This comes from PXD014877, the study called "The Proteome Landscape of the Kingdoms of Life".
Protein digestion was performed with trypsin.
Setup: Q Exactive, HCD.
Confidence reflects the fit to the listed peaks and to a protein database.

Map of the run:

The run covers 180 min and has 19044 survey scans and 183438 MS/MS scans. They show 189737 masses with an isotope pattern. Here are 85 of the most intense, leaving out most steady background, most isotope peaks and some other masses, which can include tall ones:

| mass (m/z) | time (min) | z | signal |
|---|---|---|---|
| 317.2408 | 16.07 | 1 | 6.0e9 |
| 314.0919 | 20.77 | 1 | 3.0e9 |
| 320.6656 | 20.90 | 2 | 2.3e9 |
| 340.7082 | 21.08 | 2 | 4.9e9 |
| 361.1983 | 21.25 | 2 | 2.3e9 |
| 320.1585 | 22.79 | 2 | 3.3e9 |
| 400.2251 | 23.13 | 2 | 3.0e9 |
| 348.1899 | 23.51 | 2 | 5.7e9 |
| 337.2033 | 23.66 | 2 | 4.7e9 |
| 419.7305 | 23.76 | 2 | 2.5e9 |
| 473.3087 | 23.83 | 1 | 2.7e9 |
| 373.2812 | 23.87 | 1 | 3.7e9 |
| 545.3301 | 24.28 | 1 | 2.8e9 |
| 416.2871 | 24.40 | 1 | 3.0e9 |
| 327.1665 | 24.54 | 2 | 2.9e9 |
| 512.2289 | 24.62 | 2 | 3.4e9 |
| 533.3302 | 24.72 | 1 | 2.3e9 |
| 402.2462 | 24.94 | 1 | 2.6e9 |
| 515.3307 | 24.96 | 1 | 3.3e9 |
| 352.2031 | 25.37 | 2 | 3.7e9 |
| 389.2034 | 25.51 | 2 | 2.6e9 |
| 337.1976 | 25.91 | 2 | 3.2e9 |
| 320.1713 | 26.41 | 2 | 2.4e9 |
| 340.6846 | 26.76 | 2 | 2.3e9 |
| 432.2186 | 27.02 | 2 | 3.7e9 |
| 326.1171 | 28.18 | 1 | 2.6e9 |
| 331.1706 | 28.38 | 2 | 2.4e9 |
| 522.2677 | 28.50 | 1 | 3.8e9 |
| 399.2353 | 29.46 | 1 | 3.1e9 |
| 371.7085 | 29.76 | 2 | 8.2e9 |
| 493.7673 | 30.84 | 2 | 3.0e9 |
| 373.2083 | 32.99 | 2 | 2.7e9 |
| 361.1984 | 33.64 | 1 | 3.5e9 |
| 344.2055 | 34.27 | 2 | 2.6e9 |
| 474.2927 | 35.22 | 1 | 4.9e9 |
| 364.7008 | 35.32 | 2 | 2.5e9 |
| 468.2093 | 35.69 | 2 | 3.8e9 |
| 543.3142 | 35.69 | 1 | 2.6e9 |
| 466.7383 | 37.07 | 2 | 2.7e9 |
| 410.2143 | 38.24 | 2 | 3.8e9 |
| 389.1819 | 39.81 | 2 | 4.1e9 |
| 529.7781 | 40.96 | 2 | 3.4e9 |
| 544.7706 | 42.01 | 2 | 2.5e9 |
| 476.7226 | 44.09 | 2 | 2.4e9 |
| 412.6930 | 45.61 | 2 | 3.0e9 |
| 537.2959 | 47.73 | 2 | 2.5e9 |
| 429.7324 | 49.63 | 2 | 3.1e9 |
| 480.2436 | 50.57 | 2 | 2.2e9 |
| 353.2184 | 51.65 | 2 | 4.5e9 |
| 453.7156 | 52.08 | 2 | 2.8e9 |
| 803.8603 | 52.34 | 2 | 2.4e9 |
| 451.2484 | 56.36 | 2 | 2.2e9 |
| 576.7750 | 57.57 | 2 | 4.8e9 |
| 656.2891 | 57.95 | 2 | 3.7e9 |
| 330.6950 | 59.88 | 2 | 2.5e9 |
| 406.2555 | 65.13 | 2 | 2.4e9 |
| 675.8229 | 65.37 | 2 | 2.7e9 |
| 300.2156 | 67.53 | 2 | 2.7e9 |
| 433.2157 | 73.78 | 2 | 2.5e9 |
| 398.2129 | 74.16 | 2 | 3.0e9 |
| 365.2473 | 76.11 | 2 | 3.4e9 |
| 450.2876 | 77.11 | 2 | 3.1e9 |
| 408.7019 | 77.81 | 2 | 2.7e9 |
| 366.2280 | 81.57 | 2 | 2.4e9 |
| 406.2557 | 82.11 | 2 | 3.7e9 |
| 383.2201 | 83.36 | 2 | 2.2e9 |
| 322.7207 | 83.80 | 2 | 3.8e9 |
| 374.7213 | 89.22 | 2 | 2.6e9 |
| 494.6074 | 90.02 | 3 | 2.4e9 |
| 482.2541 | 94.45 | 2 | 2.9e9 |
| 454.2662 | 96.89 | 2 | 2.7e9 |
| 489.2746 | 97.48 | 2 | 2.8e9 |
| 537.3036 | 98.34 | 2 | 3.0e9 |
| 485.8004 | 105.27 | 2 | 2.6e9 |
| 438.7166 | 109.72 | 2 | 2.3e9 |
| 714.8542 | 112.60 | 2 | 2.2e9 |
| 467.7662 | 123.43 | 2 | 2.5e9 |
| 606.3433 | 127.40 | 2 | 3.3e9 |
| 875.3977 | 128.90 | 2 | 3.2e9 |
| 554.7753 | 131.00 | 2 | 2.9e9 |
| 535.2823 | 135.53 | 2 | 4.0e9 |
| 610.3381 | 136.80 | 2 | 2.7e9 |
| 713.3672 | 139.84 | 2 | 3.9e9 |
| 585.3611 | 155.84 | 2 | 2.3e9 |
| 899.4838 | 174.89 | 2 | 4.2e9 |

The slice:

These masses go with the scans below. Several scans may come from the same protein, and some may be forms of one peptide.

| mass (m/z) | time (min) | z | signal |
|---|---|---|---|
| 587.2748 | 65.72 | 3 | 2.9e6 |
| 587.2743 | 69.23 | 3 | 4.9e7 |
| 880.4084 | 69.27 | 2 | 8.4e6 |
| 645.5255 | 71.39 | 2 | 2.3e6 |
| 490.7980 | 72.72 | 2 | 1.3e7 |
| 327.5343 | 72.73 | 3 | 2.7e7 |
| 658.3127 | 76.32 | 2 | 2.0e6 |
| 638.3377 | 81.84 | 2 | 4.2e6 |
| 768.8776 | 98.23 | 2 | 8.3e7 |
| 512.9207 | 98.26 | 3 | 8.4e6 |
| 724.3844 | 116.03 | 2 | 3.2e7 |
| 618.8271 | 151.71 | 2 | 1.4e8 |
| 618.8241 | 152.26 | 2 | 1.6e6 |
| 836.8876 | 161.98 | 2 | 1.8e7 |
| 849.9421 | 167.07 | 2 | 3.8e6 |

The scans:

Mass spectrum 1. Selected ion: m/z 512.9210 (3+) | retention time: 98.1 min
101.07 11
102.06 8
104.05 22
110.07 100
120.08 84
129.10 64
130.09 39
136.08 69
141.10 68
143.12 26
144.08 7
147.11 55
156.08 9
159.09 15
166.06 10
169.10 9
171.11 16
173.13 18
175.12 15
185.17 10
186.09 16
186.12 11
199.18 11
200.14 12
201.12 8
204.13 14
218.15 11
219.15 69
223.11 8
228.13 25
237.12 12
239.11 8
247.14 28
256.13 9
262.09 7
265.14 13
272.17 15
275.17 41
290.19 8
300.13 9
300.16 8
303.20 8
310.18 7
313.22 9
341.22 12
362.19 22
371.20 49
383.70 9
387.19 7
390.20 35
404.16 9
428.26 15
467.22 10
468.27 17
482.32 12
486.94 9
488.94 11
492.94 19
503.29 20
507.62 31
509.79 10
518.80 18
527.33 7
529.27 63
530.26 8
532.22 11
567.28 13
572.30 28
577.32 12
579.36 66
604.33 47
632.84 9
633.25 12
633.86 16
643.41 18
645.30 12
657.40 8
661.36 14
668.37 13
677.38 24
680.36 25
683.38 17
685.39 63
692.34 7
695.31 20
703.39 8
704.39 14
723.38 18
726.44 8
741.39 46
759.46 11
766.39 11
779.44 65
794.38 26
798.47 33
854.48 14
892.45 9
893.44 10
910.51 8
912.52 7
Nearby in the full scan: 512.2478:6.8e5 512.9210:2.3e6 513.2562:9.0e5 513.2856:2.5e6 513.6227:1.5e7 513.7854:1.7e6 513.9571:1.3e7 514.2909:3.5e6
Shortlist:
* TC[Carbamidomethyl]AAQLLSYPGNNK (confidence 90%)
Protein: Nuclear cap-binding protein subunit 1 (NCBP1, Q5ZJZ6)
Fragment assignments: 101.07 is imm(Q) | 129.10 is y1-H2O+ | 130.09 is y1-NH3+ | 136.08 is imm(Y) | 147.11 is y1+ | 262.09 is b2+ | 265.14 is y5++ | 404.16 is b4+ | 529.27 is y5+ | 532.22 is b5+ | 645.30 is b6+ | 692.34 is y6+ | 892.45 is y8+

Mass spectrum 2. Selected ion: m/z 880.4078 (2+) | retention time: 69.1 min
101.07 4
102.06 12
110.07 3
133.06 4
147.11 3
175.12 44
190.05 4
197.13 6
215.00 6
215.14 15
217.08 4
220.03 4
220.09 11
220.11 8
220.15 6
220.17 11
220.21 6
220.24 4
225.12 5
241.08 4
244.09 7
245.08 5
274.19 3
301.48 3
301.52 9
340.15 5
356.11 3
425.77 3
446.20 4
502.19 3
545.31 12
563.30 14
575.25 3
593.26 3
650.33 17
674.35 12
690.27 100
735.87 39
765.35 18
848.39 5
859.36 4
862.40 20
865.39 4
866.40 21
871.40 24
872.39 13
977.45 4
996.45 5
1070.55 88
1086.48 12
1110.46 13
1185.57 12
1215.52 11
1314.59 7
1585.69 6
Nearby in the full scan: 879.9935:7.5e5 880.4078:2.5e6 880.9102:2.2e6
Shortlist:
* SSDREDGPLEEQIER (confidence 99%)
Protein: Nuclear cap-binding protein subunit 1 (NCBP1, Q5ZJZ6)
Fragment assignments: 101.07 is imm(Q) | 102.06 is imm(E) | 175.12 is y1+ | 217.08 is internal ED-CO | 245.08 is internal ED | 446.20 is b4+ | 545.31 is y4+ | 575.25 is b5+ | 674.35 is y5+ | 690.27 is b6+ | 735.87 is y12++ | 871.40 is prec-H2O++ | 1070.55 is y9+ | 1086.48 is b10+ | 1185.57 is y10+ | 1215.52 is b11+ | 1585.69 is b14+

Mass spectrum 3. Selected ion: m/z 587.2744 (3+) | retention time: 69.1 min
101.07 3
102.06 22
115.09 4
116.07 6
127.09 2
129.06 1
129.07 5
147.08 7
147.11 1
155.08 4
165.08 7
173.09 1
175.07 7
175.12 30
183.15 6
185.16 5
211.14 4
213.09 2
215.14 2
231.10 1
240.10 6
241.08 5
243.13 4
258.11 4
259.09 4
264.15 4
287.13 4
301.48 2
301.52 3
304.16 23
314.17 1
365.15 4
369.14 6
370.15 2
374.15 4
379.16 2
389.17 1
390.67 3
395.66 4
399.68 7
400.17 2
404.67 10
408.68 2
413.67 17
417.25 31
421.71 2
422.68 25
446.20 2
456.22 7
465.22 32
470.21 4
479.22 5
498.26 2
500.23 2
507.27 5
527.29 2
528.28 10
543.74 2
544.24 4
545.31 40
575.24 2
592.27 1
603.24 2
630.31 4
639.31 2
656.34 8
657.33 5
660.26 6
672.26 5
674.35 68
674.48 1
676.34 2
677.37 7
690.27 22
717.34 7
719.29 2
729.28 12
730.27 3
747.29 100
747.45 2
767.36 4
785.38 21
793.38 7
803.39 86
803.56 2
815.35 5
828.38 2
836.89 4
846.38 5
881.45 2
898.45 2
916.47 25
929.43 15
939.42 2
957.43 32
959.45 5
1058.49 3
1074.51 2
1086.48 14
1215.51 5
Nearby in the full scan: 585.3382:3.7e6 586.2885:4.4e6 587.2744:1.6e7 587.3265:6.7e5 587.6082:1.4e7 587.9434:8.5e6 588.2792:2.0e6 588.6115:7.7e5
The same neutral mass as scan 2, in a different charge state and at about the same time. The peaks in common include scan 2's b4+, b5+, b6+, b10+, b11+, y1+, y4+ and y5+.
Shortlist:
* SSDREDGPLEEQIER (confidence 99%)
Protein: Nuclear cap-binding protein subunit 1 (NCBP1, Q5ZJZ6)
Fragment assignments: 101.07 is imm(Q) | 102.06 is imm(E) | 127.09 is internal GP-CO | 147.08 is a2+ | 155.08 is internal GP | 175.07 is b2+ | 175.12 is y1+ | 183.15 is internal PL-CO | 211.14 is internal PL | 215.14 is internal LE-CO | 231.10 is internal EE-CO | 240.10 is internal EQ-H2O | 241.08 is internal EE-H2O | 243.13 is internal LE | 258.11 is internal EQ | 259.09 is internal EE | 264.15 is y4-H2O++ | 287.13 is y2-NH3+ | 304.16 is y2+ | 365.15 is b7-H2O++ | 374.15 is b7++ | 413.67 is b8-H2O++ | 417.25 is y3+ | 422.68 is b8++ | 446.20 is b4+ | 470.21 is b9-H2O++ | 479.22 is b9++ | 498.26 is y8-H2O++ | 500.23 is internal LEEQ | 507.27 is y8++ | 527.29 is y4-H2O+ | 528.28 is y4-NH3+ | 543.74 is b10++ | 545.31 is y4+ | 575.24 is b5+ | 656.34 is y5-H2O+ | 672.26 is b6-H2O+ | 674.35 is y5+ | 690.27 is b6+ | 719.29 is a7+ | 729.28 is b7-H2O+ | 747.29 is b7+ | 785.38 is y6-H2O+ | 793.38 is y13++ | 803.39 is y6+ | 828.38 is y14-NH3++ | 836.89 is y14++ | 916.47 is y7+ | 929.43 is a9+ | 939.42 is b9-H2O+ | 957.43 is b9+ | 1086.48 is b10+ | 1215.51 is b11+

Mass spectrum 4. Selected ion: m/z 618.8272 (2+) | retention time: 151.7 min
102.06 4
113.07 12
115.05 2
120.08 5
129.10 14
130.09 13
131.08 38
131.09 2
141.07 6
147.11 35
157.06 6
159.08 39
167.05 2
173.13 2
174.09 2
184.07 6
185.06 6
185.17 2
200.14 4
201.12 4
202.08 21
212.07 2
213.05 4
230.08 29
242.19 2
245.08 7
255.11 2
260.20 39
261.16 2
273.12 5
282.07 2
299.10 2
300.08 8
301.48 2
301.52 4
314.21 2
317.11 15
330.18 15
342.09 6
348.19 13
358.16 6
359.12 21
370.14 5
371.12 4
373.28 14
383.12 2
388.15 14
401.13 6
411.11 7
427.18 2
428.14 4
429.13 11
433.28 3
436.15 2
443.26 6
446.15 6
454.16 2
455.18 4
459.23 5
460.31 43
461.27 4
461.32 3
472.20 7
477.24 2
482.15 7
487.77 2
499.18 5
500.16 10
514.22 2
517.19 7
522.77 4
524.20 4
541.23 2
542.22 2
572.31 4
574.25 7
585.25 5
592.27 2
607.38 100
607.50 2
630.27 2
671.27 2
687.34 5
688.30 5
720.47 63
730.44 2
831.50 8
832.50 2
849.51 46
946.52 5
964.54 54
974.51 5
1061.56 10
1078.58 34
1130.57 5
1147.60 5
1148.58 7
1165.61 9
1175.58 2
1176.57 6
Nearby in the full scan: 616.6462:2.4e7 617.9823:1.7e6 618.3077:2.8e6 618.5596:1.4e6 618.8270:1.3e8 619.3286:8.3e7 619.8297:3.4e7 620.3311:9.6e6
Shortlist:
* ASNDEIFSILK (confidence 99%)
Protein: Nuclear cap-binding protein subunit 1 (NCBP1, Q5ZJZ6)
Fragment assignments: 102.06 is imm(E) | 120.08 is imm(F) | 129.10 is y1-H2O+ | 130.09 is y1-NH3+ | 131.08 is a2+ | 131.09 is y1-NH3+ 13C | 141.07 is b2-H2O+ | 147.11 is y1+ | 159.08 is b2+ | 173.13 is internal SI-CO | 174.09 is internal SN-CO | 184.07 is internal SN-H2O | 201.12 is internal SI | 202.08 is internal SN | 230.08 is internal ND | 242.19 is y2-H2O+ | 245.08 is internal DE | 255.11 is b3-H2O+ | 260.20 is y2+ | 261.16 is internal IF | 273.12 is b3+ | 299.10 is internal SND-H2O | 314.21 is internal SIL | 317.11 is internal SND | 330.18 is internal IFS-H2O | 348.19 is internal IFS | 358.16 is internal DEI | 359.12 is internal NDE | 370.14 is b4-H2O+ | 371.12 is b4-NH3+ | 373.28 is y3+ | 388.15 is b4+ | 446.15 is internal SNDE | 460.31 is y4+ | 472.20 is internal NDEI | 477.24 is internal EIFS | 499.18 is b5-H2O+ | 500.16 is b5-NH3+ | 517.19 is b5+ | 607.38 is y5+ | 630.27 is b6+ | 720.47 is y6+ | 831.50 is y7-H2O+ | 849.51 is y7+ | 946.52 is y8-H2O+ | 964.54 is y8+ | 1061.56 is y9-NH3+ | 1078.58 is y9+ | 1147.60 is y10-H2O+ | 1148.58 is y10-NH3+ | 1165.61 is y10+

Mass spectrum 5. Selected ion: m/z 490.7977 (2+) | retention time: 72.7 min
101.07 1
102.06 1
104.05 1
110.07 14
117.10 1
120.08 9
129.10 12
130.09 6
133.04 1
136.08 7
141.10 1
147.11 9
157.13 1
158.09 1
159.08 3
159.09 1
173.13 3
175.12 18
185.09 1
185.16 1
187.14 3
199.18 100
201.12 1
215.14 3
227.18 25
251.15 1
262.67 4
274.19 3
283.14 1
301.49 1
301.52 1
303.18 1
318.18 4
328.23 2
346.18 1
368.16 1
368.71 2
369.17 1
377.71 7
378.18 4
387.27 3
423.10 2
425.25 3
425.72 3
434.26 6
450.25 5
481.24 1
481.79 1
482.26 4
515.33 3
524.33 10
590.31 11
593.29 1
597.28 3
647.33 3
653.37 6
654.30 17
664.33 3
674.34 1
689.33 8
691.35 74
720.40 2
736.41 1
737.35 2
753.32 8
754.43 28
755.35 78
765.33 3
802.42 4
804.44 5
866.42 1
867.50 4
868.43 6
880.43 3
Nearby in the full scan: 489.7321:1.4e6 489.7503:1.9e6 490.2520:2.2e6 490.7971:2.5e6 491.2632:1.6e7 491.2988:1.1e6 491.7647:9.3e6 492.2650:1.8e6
Shortlist:
* LLTEHLVR (confidence 70%)
* ILTEHLVR (confidence 30%)
Mass alone cannot separate the I and L versions.
Protein: Nuclear cap-binding protein subunit 1 (NCBP1, Q5ZJZ6)
Fragment assignments for the first candidate: 102.06 is imm(E) | 110.07 is imm(H) | 158.09 is y1-NH3+ | 175.12 is y1+ | 187.14 is internal LT-CO | 199.18 is a2+ | 215.14 is internal LT | 227.18 is b2+ | 251.15 is internal HL | 262.67 is y4++ | 274.19 is y2+ | 328.23 is b3+ | 368.16 is internal TEH | 368.71 is y6-H2O++ | 377.71 is y6++ | 387.27 is y3+ | 425.25 is y7-H2O++ | 434.26 is y7++ | 481.79 is prec-H2O++ | 524.33 is y4+ | 653.37 is y5+ | 736.41 is y6-H2O+ | 754.43 is y6+ | 867.50 is y7+

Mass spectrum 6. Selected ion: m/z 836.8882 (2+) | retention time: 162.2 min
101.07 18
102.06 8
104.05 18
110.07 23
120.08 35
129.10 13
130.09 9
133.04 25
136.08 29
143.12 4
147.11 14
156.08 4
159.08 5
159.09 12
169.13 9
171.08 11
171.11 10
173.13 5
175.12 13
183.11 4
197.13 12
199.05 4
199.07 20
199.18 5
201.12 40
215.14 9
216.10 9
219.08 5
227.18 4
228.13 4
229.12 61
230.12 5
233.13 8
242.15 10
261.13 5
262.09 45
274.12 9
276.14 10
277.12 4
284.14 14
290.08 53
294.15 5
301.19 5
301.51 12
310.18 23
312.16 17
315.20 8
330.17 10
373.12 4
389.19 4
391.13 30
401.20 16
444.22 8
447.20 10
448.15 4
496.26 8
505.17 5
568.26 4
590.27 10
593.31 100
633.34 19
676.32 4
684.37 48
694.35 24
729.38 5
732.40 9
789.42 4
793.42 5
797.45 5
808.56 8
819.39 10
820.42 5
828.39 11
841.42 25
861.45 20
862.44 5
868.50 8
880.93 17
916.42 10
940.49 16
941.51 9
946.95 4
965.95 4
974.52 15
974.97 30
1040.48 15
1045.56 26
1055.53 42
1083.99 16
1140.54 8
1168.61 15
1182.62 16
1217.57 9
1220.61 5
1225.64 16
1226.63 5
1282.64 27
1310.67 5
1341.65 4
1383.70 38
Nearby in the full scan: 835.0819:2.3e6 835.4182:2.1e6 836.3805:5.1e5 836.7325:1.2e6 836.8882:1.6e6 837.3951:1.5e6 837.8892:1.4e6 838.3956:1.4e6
Shortlist:
* C[Carbamidomethyl]ETGGIDVFTPWYK (confidence 99%)
Protein: Nuclear cap-binding protein subunit 1 (NCBP1, Q5ZJZ6)
Fragment assignments: 102.06 is imm(E) | 120.08 is imm(F) | 129.10 is y1-H2O+ | 130.09 is y1-NH3+ | 133.04 is a1+ | 136.08 is imm(Y) | 143.12 is internal GI-CO | 147.11 is y1+ | 159.08 is internal TG | 159.09 is imm(W) | 171.11 is internal GI | 201.12 is internal ID-CO | 216.10 is internal TGG | 228.13 is internal GGI | 229.12 is internal ID | 262.09 is a2+ | 284.14 is internal PW | 290.08 is b2+ | 310.18 is y2+ | 373.12 is b3-H2O+ | 391.13 is b3+ | 447.20 is internal PWY | 448.15 is b4+ | 496.26 is y3+ | 505.17 is b5+ | 593.31 is y4+ | 694.35 is y5+ | 828.39 is prec-NH3++ | 841.42 is y6+ | 940.49 is y7+ | 1055.53 is y8+ | 1168.61 is y9+ | 1225.64 is y10+ | 1282.64 is y11+ | 1383.70 is y12+

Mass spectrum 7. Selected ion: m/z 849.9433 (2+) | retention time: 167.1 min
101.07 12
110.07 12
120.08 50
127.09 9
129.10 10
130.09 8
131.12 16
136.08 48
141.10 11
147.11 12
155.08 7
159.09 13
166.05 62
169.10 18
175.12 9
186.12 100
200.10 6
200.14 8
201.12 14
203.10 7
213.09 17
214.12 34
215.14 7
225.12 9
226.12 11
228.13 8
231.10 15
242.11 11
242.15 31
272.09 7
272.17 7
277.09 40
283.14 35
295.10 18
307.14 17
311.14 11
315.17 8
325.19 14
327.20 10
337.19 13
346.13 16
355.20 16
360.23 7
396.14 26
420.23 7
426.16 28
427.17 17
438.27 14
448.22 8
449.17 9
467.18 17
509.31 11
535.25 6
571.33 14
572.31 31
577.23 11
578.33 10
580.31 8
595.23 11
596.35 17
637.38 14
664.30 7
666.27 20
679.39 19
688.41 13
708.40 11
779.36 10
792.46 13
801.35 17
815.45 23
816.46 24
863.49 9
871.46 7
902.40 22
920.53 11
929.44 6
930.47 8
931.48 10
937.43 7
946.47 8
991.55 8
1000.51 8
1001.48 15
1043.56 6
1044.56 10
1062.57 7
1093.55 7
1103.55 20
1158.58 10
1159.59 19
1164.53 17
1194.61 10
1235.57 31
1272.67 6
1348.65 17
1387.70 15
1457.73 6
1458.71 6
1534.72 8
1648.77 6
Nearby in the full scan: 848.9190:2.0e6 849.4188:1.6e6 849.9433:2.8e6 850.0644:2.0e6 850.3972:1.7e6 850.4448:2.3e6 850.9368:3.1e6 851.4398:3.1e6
Shortlist:
* LQPGSLPQVLAQATEM[Oxidation] (confidence 98%)
Protein: Nuclear cap-binding protein subunit 1 (NCBP1, Q5ZJZ6)
Fragment assignments: 101.07 is imm(Q) | 166.05 is y1+ | 225.12 is b2-NH3+ | 231.10 is y2-CH4SO+ | 242.11 is internal PGS | 242.15 is b2+ | 277.09 is y2-H2O+ | 295.10 is y2+ | 325.19 is internal PQV | 355.20 is internal PGSL | 396.14 is y3+ | 438.27 is internal LPQV | 449.17 is y4-H2O+ | 467.18 is y4+ | 509.31 is internal PQVLA | 577.23 is y5-H2O+ | 578.33 is b6-H2O+ | 580.31 is internal PGSLPQ | 595.23 is y5+ | 596.35 is b6+ | 666.27 is y6+ | 779.36 is y7+ | 920.53 is b9+ | 1103.55 is y10+ | 1457.73 is y14+

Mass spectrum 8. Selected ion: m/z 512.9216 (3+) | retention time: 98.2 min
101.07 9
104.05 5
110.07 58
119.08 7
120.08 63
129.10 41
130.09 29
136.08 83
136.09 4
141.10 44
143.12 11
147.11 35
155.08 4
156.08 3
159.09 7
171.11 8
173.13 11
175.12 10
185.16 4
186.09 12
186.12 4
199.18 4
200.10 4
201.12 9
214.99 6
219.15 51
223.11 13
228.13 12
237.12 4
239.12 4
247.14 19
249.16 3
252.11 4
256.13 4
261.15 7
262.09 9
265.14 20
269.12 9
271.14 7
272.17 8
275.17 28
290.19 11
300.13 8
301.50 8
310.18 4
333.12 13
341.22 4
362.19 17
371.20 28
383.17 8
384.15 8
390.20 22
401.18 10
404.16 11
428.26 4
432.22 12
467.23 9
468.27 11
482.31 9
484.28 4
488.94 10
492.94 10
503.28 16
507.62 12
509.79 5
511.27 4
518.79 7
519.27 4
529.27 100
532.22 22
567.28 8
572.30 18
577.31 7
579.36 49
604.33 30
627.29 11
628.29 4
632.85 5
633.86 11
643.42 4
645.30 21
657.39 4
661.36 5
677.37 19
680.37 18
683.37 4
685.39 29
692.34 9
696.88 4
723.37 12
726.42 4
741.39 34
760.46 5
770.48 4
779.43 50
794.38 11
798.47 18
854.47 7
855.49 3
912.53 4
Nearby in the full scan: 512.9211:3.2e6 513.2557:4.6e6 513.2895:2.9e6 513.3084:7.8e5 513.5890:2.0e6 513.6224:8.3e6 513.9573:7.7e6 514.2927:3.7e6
The same precursor as scan 1 and at about the same time. The peaks in common include that scan's b2+, b4+, b5+, b6+, y1+, y5+, y5++ and y6+.
Shortlist:
* TC[Carbamidomethyl]AAQLLSYPGNNK (confidence 99%)
Protein: Nuclear cap-binding protein subunit 1 (NCBP1, Q5ZJZ6)
Fragment assignments: 101.07 is imm(Q) | 129.10 is y1-H2O+ | 130.09 is y1-NH3+ | 136.08 is imm(Y) | 147.11 is y1+ | 261.15 is y2+ | 262.09 is b2+ | 265.14 is y5++ | 269.12 is internal PGN | 271.14 is internal AAQ | 333.12 is b3+ | 383.17 is internal PGNN | 404.16 is b4+ | 432.22 is y4+ | 529.27 is y5+ | 532.22 is b5+ | 627.29 is b6-H2O+ | 645.30 is b6+ | 692.34 is y6+

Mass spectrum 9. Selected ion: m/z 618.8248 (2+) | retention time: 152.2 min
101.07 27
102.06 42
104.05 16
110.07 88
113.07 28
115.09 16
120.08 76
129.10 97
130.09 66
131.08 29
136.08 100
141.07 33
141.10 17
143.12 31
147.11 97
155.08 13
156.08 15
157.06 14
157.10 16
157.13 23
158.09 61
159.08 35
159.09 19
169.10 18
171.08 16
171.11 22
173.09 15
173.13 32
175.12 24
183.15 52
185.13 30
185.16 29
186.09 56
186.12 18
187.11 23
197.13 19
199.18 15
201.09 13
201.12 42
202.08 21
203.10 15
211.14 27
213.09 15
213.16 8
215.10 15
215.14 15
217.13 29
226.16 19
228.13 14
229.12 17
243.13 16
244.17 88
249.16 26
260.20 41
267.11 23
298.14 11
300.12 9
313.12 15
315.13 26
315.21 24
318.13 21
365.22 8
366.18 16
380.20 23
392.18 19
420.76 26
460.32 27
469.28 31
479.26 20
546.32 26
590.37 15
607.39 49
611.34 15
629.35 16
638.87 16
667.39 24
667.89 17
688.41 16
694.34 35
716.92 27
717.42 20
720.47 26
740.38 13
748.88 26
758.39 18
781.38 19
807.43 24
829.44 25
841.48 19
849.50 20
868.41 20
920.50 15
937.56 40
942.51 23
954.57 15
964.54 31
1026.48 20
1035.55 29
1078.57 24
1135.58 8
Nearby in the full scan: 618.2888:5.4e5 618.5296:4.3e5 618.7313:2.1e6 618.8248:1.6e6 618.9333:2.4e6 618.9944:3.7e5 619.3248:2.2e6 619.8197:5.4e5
Same precursor as scan 4. Recurring here: scan 4's y1+, y2+, y4+, y5+, y6+, y7+, y8+ and y9+.
Shortlist:
* ASNDEIFSILK (confidence 99%)
Protein: Nuclear cap-binding protein subunit 1 (NCBP1, Q5ZJZ6)
Fragment assignments: 102.06 is imm(E) | 120.08 is imm(F) | 129.10 is y1-H2O+ | 130.09 is y1-NH3+ | 131.08 is a2+ | 141.07 is b2-H2O+ | 147.11 is y1+ | 159.08 is b2+ | 260.20 is y2+ | 460.32 is y4+ | 607.39 is y5+ | 720.47 is y6+ | 849.50 is y7+ | 964.54 is y8+ | 1078.57 is y9+

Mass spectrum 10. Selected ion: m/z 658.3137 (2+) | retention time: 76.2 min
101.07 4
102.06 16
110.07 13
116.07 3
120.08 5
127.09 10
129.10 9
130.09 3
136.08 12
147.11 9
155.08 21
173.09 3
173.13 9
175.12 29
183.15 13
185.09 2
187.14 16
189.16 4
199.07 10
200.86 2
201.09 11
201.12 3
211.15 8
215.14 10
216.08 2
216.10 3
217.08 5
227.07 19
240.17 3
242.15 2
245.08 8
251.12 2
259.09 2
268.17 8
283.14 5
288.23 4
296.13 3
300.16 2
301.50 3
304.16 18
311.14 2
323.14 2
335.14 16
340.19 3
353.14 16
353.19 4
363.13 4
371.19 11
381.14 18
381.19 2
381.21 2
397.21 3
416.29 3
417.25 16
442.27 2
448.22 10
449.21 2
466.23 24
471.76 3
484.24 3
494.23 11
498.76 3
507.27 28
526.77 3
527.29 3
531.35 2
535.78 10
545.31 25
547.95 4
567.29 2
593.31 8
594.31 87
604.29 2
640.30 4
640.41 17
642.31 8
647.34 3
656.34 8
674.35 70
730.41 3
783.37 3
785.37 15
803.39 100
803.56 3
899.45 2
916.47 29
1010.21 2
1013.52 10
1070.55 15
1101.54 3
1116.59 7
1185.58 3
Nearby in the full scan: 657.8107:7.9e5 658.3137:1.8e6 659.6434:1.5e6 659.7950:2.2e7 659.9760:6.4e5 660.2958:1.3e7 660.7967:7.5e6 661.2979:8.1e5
Shortlist:
* EDGPLEEQIER as its M+1 isotope (confidence 99%)
Protein: Nuclear cap-binding protein subunit 1 (NCBP1, Q5ZJZ6)
Fragment assignments: 101.07 is imm(Q) | 102.06 is a1+ | 127.09 is internal GP-CO | 155.08 is internal GP | 175.12 is y1+ | 183.15 is internal PL-CO | 211.15 is internal PL | 217.08 is a2+ | 227.07 is b2-H2O+ | 242.15 is internal QI | 245.08 is b2+ | 259.09 is internal EE | 268.17 is internal GPL | 304.16 is y2+ | 340.19 is internal PLE | 371.19 is internal EQI | 381.14 is b4-H2O+ | 397.21 is internal GPLE | 417.25 is y3+ | 494.23 is b5-H2O+ | 498.76 is y8-NH3++ | 507.27 is y8++ | 526.77 is y9-H2O++ | 527.29 is y4-H2O+ | 535.78 is y9++ | 545.31 is y4+ | 656.34 is y5-H2O+ | 674.35 is y5+ | 785.37 is y6-H2O+ | 803.39 is y6+ | 899.45 is y7-NH3+ | 916.47 is y7+ | 1013.52 is y8+ | 1070.55 is y9+ | 1185.58 is y10+

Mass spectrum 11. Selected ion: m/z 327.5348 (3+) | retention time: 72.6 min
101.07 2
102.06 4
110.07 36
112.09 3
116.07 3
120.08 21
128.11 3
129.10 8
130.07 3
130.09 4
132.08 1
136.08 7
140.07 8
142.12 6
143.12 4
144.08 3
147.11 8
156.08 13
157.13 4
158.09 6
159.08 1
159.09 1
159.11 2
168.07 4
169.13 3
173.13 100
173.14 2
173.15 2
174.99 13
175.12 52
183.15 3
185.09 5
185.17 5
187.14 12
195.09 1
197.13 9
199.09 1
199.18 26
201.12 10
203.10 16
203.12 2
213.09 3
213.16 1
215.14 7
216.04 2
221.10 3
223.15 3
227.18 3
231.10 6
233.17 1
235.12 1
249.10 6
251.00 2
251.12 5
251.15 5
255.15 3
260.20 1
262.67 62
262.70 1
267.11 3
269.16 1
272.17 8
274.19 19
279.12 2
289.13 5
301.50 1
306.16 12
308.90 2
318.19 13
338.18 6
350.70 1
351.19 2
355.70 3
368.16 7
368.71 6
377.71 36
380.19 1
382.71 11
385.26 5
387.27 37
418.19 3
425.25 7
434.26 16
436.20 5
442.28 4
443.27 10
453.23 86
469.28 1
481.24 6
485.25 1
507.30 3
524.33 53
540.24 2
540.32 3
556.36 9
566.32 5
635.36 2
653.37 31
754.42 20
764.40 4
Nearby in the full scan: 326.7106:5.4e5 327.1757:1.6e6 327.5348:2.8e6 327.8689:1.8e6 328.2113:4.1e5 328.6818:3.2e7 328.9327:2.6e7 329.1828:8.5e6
Shortlist:
* LLTEHLVR (confidence 70%)
* ILTEHLVR (confidence 30%)
Mass alone cannot separate the I and L versions.
Protein: Nuclear cap-binding protein subunit 1 (NCBP1, Q5ZJZ6)
Fragment assignments for the first candidate: 102.06 is imm(E) | 110.07 is imm(H) | 112.09 is imm(R-NH3) | 158.09 is y1-NH3+ | 175.12 is y1+ | 185.17 is internal LV-CO | 187.14 is internal LT-CO | 197.13 is internal LT-H2O | 199.18 is a2+ | 203.10 is internal TE-CO | 213.09 is internal TE-H2O | 213.16 is internal LV | 215.14 is internal LT | 223.15 is internal HL-CO | 227.18 is b2+ | 231.10 is internal TE | 249.10 is internal EH-H2O | 251.15 is internal HL | 262.67 is y4++ | 267.11 is internal EH | 274.19 is y2+ | 318.19 is y5-H2O++ | 368.16 is internal TEH | 368.71 is y6-H2O++ | 377.71 is y6++ | 380.19 is internal EHL | 387.27 is y3+ | 425.25 is y7-H2O++ | 434.26 is y7++ | 481.24 is internal LTEH | 507.30 is y4-NH3+ | 524.33 is y4+ | 635.36 is y5-H2O+ | 653.37 is y5+ | 754.42 is y6+

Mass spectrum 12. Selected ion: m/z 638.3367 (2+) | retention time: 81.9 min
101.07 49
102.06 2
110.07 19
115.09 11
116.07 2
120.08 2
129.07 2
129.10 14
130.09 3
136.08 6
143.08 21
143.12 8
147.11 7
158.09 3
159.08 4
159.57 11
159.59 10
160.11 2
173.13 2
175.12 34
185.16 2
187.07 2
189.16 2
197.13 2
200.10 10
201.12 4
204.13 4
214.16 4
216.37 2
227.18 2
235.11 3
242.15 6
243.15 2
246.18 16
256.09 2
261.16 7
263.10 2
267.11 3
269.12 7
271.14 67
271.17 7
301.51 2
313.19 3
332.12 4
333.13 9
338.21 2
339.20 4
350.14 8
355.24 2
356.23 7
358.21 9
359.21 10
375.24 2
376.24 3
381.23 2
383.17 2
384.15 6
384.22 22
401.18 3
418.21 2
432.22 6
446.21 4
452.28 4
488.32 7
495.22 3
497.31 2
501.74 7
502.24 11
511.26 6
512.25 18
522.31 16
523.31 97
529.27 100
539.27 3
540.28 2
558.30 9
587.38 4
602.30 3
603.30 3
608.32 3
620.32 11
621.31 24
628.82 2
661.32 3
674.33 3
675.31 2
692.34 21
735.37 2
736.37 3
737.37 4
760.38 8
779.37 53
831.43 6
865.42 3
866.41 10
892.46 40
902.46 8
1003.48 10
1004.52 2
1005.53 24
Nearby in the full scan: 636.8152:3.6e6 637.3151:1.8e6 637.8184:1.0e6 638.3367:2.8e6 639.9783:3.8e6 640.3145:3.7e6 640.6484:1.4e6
Against scan 1, the neutral mass is about 261.08 Da lighter. Shared peaks include scan 1's y1+, y5+, y6+ and y8+. Shifted by that mass: scan 1's b4+ to 143.08 (b2+ here), b5+ to 271.14 (b3+ here), b6+ to 384.22 (b4+ here).
Shortlist:
* AAQLLSYPGNNK (confidence 99%)
Protein: Nuclear cap-binding protein subunit 1 (NCBP1, Q5ZJZ6)
Fragment assignments: 101.07 is imm(Q) | 115.09 is a2+ | 129.10 is y1-H2O+ | 130.09 is y1-NH3+ | 136.08 is imm(Y) | 143.08 is b2+ | 147.11 is y1+ | 173.13 is internal LS-CO | 200.10 is internal AQ | 201.12 is internal LS | 214.16 is internal QL-CO | 227.18 is internal LL | 242.15 is internal QL | 243.15 is a3+ | 261.16 is y2+ | 269.12 is internal PGN | 271.14 is b3+ | 313.19 is internal AQL | 356.23 is a4+ | 383.17 is internal PGNN | 384.22 is b4+ | 432.22 is y4+ | 497.31 is b5+ | 512.25 is y5-NH3+ | 529.27 is y5+ | 558.30 is y10-H2O++ | 675.31 is y6-NH3+ | 692.34 is y6+ | 779.37 is y7+ | 892.46 is y8+ | 1005.53 is y9+

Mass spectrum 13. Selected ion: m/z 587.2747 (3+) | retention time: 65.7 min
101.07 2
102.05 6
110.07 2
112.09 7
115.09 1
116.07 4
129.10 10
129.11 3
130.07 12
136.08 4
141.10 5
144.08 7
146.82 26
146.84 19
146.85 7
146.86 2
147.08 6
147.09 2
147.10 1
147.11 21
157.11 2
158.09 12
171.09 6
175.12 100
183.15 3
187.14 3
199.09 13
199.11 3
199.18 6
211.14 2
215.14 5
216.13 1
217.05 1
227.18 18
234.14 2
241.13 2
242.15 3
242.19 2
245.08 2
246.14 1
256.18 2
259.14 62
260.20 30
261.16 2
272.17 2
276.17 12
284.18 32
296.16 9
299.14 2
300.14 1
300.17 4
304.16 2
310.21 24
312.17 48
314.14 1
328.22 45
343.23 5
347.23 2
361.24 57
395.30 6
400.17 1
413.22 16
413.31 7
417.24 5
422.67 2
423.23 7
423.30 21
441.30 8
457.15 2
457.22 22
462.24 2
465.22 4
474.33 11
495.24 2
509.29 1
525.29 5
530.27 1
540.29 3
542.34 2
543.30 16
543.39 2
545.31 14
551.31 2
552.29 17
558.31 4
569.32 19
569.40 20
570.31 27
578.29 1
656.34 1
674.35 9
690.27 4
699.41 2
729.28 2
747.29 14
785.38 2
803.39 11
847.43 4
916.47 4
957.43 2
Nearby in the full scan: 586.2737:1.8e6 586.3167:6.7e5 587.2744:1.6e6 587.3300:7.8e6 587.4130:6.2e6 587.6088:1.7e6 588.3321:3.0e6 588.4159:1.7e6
The same precursor as scan 3, but 3 min earlier. Recurring here: scan 3's b9+, y1+, y2+, y3+, y4+, y5+, y6+ and y7+.
Shortlist:
* SSDREDGPLEEQIER (confidence 99%)
Protein: Nuclear cap-binding protein subunit 1 (NCBP1, Q5ZJZ6)
Fragment assignments: 101.07 is imm(Q) | 102.05 is imm(E) | 112.09 is imm(R-NH3) | 129.11 is imm(R) | 147.08 is a2+ | 157.11 is y1-H2O+ | 158.09 is y1-NH3+ | 175.12 is y1+ | 304.16 is y2+ | 417.24 is y3+ | 422.67 is b8++ | 545.31 is y4+ | 656.34 is y5-H2O+ | 674.35 is y5+ | 690.27 is b6+ | 729.28 is b7-H2O+ | 747.29 is b7+ | 785.38 is y6-H2O+ | 803.39 is y6+ | 916.47 is y7+ | 957.43 is b9+

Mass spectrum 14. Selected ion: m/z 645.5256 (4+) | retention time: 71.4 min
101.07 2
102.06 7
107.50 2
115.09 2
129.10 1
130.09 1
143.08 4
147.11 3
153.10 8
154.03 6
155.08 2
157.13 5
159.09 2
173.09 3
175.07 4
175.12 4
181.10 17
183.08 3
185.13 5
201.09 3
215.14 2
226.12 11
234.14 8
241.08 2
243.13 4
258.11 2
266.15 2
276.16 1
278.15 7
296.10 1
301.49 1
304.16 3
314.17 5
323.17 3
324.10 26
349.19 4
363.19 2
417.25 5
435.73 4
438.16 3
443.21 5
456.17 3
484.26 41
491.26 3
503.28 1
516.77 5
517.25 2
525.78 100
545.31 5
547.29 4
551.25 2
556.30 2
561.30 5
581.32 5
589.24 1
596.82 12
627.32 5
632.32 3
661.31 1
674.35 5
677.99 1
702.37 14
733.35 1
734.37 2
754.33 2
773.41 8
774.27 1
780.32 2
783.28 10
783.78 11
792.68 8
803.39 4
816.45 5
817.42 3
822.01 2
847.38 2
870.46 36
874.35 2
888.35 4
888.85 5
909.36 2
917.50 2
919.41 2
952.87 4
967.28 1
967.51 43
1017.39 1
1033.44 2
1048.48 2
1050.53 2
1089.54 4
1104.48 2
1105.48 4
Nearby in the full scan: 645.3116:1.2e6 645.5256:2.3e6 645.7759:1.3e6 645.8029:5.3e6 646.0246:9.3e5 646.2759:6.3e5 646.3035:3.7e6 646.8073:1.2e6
Shortlist:
* DSDDDDRSSDREDGPLEEQIER as its M+1 isotope (confidence 90%)
Protein: Nuclear cap-binding protein subunit 1 (NCBP1, Q5ZJZ6)
Fragment assignments: 101.07 is imm(Q) | 102.06 is imm(E) | 175.07 is a2+ | 175.12 is y1+ | 304.16 is y2+ | 417.25 is y3+ | 545.31 is y4+ | 674.35 is y5+ | 754.33 is y19+++ | 774.27 is b14-H2O++ | 783.28 is b14++ | 783.78 is b14++ 13C | 792.68 is y20+++ | 803.39 is y6+ | 888.35 is b16++ | 888.85 is b16++ 13C | 952.87 is b17++ | 1017.39 is b18++

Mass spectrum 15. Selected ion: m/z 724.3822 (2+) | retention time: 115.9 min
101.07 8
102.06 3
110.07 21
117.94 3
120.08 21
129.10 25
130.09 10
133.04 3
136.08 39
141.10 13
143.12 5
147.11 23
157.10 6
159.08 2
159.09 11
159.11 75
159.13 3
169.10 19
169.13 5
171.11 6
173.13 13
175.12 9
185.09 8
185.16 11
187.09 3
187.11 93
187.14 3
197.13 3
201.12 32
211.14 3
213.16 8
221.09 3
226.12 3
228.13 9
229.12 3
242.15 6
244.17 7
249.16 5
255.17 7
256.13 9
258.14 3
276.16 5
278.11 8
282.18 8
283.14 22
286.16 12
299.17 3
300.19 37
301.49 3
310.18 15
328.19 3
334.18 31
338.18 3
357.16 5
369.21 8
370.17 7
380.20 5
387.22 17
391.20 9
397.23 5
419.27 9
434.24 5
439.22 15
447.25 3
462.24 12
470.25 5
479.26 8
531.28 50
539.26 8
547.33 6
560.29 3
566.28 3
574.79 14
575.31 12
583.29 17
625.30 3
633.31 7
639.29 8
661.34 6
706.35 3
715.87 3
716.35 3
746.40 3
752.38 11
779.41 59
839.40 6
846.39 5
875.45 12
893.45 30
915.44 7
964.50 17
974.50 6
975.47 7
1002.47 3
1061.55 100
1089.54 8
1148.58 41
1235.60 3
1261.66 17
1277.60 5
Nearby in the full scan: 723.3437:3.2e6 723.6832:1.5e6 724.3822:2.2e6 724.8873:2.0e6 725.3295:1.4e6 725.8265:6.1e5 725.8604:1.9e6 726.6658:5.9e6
Shortlist:
* SVLSPANPVC[Carbamidomethyl]IYK (confidence 99%)
Protein: Nuclear cap-binding protein subunit 1 (NCBP1, Q5ZJZ6)
Fragment assignments: 129.10 is y1-H2O+ | 130.09 is y1-NH3+ | 133.04 is imm(C(cam)) | 136.08 is imm(Y) | 147.11 is y1+ | 157.10 is internal SP-CO | 159.11 is a2+ | 169.10 is b2-H2O+ | 169.13 is internal PV-CO | 173.13 is internal LS-CO | 185.09 is internal SP | 185.16 is internal VL-CO | 187.11 is b2+ | 197.13 is internal PV | 201.12 is internal LS | 213.16 is internal VL | 282.18 is b3-H2O+ | 283.14 is internal PAN | 300.19 is b3+ | 310.18 is y2+ | 357.16 is internal PVC[Carbamidomethyl] | 369.21 is b4-H2O+ | 370.17 is internal SPAN | 387.22 is b4+ | 470.25 is internal PVC[Carbamidomethyl]I | 479.26 is internal PANPV | 531.28 is y9++ | 566.28 is y10-NH3++ | 574.79 is y10++ | 583.29 is y4+ | 633.31 is internal PVC[Carbamidomethyl]IY | 639.29 is internal PANPVC[Carbamidomethyl] | 715.87 is prec-NH3++ | 779.41 is y6+ | 893.45 is y7+ | 964.50 is y8+ | 1061.55 is y9+ | 1148.58 is y10+ | 1261.66 is y11+

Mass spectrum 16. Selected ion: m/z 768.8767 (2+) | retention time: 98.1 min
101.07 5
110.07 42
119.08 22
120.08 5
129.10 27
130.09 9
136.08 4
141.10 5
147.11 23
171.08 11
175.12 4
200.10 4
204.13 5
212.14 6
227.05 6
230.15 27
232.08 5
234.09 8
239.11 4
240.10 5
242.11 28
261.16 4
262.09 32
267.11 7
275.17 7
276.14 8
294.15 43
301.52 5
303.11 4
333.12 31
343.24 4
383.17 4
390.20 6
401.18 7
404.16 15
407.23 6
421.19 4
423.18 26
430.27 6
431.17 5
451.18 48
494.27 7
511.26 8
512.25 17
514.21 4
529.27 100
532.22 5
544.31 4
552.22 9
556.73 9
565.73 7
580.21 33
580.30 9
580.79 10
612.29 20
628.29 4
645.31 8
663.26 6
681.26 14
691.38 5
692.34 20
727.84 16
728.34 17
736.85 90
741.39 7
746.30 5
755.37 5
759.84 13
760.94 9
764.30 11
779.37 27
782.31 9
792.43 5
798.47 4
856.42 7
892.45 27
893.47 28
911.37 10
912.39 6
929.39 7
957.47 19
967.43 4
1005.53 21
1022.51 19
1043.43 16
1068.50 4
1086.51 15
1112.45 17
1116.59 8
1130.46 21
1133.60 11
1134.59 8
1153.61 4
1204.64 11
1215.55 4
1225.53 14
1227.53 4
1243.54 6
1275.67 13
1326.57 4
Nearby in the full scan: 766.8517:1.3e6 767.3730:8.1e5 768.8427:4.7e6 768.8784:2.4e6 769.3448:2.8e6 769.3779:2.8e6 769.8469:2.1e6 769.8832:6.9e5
The same neutral mass as scan 1, in a different charge state and at about the same time. The peaks in common include that scan's b2+, b4+, b5+, b6+, y1+, y5+, y6+ and y8+.
Shortlist:
* TC[Carbamidomethyl]AAQLLSYPGNNK (confidence 99%)
Protein: Nuclear cap-binding protein subunit 1 (NCBP1, Q5ZJZ6)
Fragment assignments: 101.07 is imm(Q) | 129.10 is y1-H2O+ | 130.09 is y1-NH3+ | 136.08 is imm(Y) | 147.11 is y1+ | 234.09 is a2+ | 261.16 is y2+ | 262.09 is b2+ | 303.11 is internal C[Carbamidomethyl]AA | 333.12 is b3+ | 383.17 is internal PGNN | 404.16 is b4+ | 431.17 is internal C[Carbamidomethyl]AAQ | 494.27 is y9-H2O++ | 512.25 is y5-NH3+ | 514.21 is b5-H2O+ | 529.27 is y5+ | 532.22 is b5+ | 645.31 is b6+ | 692.34 is y6+ | 779.37 is y7+ | 892.45 is y8+ | 1005.53 is y9+ | 1133.60 is y10+ | 1204.64 is y11+ | 1275.67 is y12+

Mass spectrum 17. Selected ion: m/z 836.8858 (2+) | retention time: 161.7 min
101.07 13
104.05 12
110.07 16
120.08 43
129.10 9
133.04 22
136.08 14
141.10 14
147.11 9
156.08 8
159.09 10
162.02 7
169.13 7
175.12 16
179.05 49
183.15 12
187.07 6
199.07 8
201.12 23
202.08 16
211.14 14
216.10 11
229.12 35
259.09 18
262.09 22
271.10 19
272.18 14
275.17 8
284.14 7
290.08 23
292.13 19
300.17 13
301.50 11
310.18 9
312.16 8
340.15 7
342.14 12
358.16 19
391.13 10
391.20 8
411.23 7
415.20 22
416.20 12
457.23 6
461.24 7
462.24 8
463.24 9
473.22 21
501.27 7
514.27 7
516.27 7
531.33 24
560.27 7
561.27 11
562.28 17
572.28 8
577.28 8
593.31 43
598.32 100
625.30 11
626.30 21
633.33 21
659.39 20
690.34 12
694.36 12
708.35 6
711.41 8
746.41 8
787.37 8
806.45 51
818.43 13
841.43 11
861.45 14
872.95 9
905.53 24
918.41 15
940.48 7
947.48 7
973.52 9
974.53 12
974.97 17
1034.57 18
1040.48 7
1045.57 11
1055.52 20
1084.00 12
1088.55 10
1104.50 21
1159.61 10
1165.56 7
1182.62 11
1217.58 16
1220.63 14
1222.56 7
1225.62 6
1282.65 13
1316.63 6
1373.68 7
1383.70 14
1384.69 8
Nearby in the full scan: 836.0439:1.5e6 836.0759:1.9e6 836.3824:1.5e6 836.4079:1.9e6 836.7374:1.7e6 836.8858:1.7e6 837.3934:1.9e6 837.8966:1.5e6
The same precursor as scan 6. Recurring here: that scan's y2+, y4+, y5+, y6+, y8+, y10+, y11+ and y12+.
Shortlist:
* C[Carbamidomethyl]ETGGIDVFTPWYK (confidence 99%)
Protein: Nuclear cap-binding protein subunit 1 (NCBP1, Q5ZJZ6)
Fragment assignments: 120.08 is imm(F) | 129.10 is y1-H2O+ | 133.04 is a1+ | 136.08 is imm(Y) | 147.11 is y1+ | 159.09 is imm(W) | 216.10 is internal TGG | 262.09 is a2+ | 290.08 is b2+ | 310.18 is y2+ | 391.13 is b3+ | 462.24 is y7-NH3++ | 593.31 is y4+ | 694.36 is y5+ | 841.43 is y6+ | 1055.52 is y8+ | 1225.62 is y10+ | 1282.65 is y11+ | 1383.70 is y12+

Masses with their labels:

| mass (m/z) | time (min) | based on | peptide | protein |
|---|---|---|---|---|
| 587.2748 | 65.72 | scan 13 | SSDREDGPLEEQIER | NCBP1 |
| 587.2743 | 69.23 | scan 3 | SSDREDGPLEEQIER | NCBP1 |
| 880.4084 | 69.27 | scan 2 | SSDREDGPLEEQIER | NCBP1 |
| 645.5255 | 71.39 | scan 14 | DSDDDDRSSDREDGPLEEQIER as its M+1 isotope | NCBP1 |
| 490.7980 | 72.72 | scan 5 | LLTEHLVR (I or L uncertain) | NCBP1 |
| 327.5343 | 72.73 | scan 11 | LLTEHLVR (I or L uncertain) | NCBP1 |
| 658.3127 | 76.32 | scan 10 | EDGPLEEQIER as its M+1 isotope | NCBP1 |
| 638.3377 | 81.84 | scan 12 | AAQLLSYPGNNK | NCBP1 |
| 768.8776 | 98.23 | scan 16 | TC[Carbamidomethyl]AAQLLSYPGNNK | NCBP1 |
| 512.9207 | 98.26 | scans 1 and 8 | TC[Carbamidomethyl]AAQLLSYPGNNK | NCBP1 |
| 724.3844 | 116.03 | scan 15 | SVLSPANPVC[Carbamidomethyl]IYK | NCBP1 |
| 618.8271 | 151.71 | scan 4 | ASNDEIFSILK | NCBP1 |
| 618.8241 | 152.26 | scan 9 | ASNDEIFSILK | NCBP1 |
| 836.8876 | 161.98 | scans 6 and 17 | C[Carbamidomethyl]ETGGIDVFTPWYK | NCBP1 |
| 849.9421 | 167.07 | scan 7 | LQPGSLPQVLAQATEM[Oxidation] | NCBP1 |

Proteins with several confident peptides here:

- Scans 1, 2, 3, 4, 5, 6, 7, 8, 9, 10, 11, 12, 13, 14, 15, 16 and 17: 10 peptides of Nuclear cap-binding protein subunit 1 (NCBP1, Q5ZJZ6). These scans cover residues 333-346, 384-399, 476-488, 514-524, 676-697 and 723-744 of its 793 residues.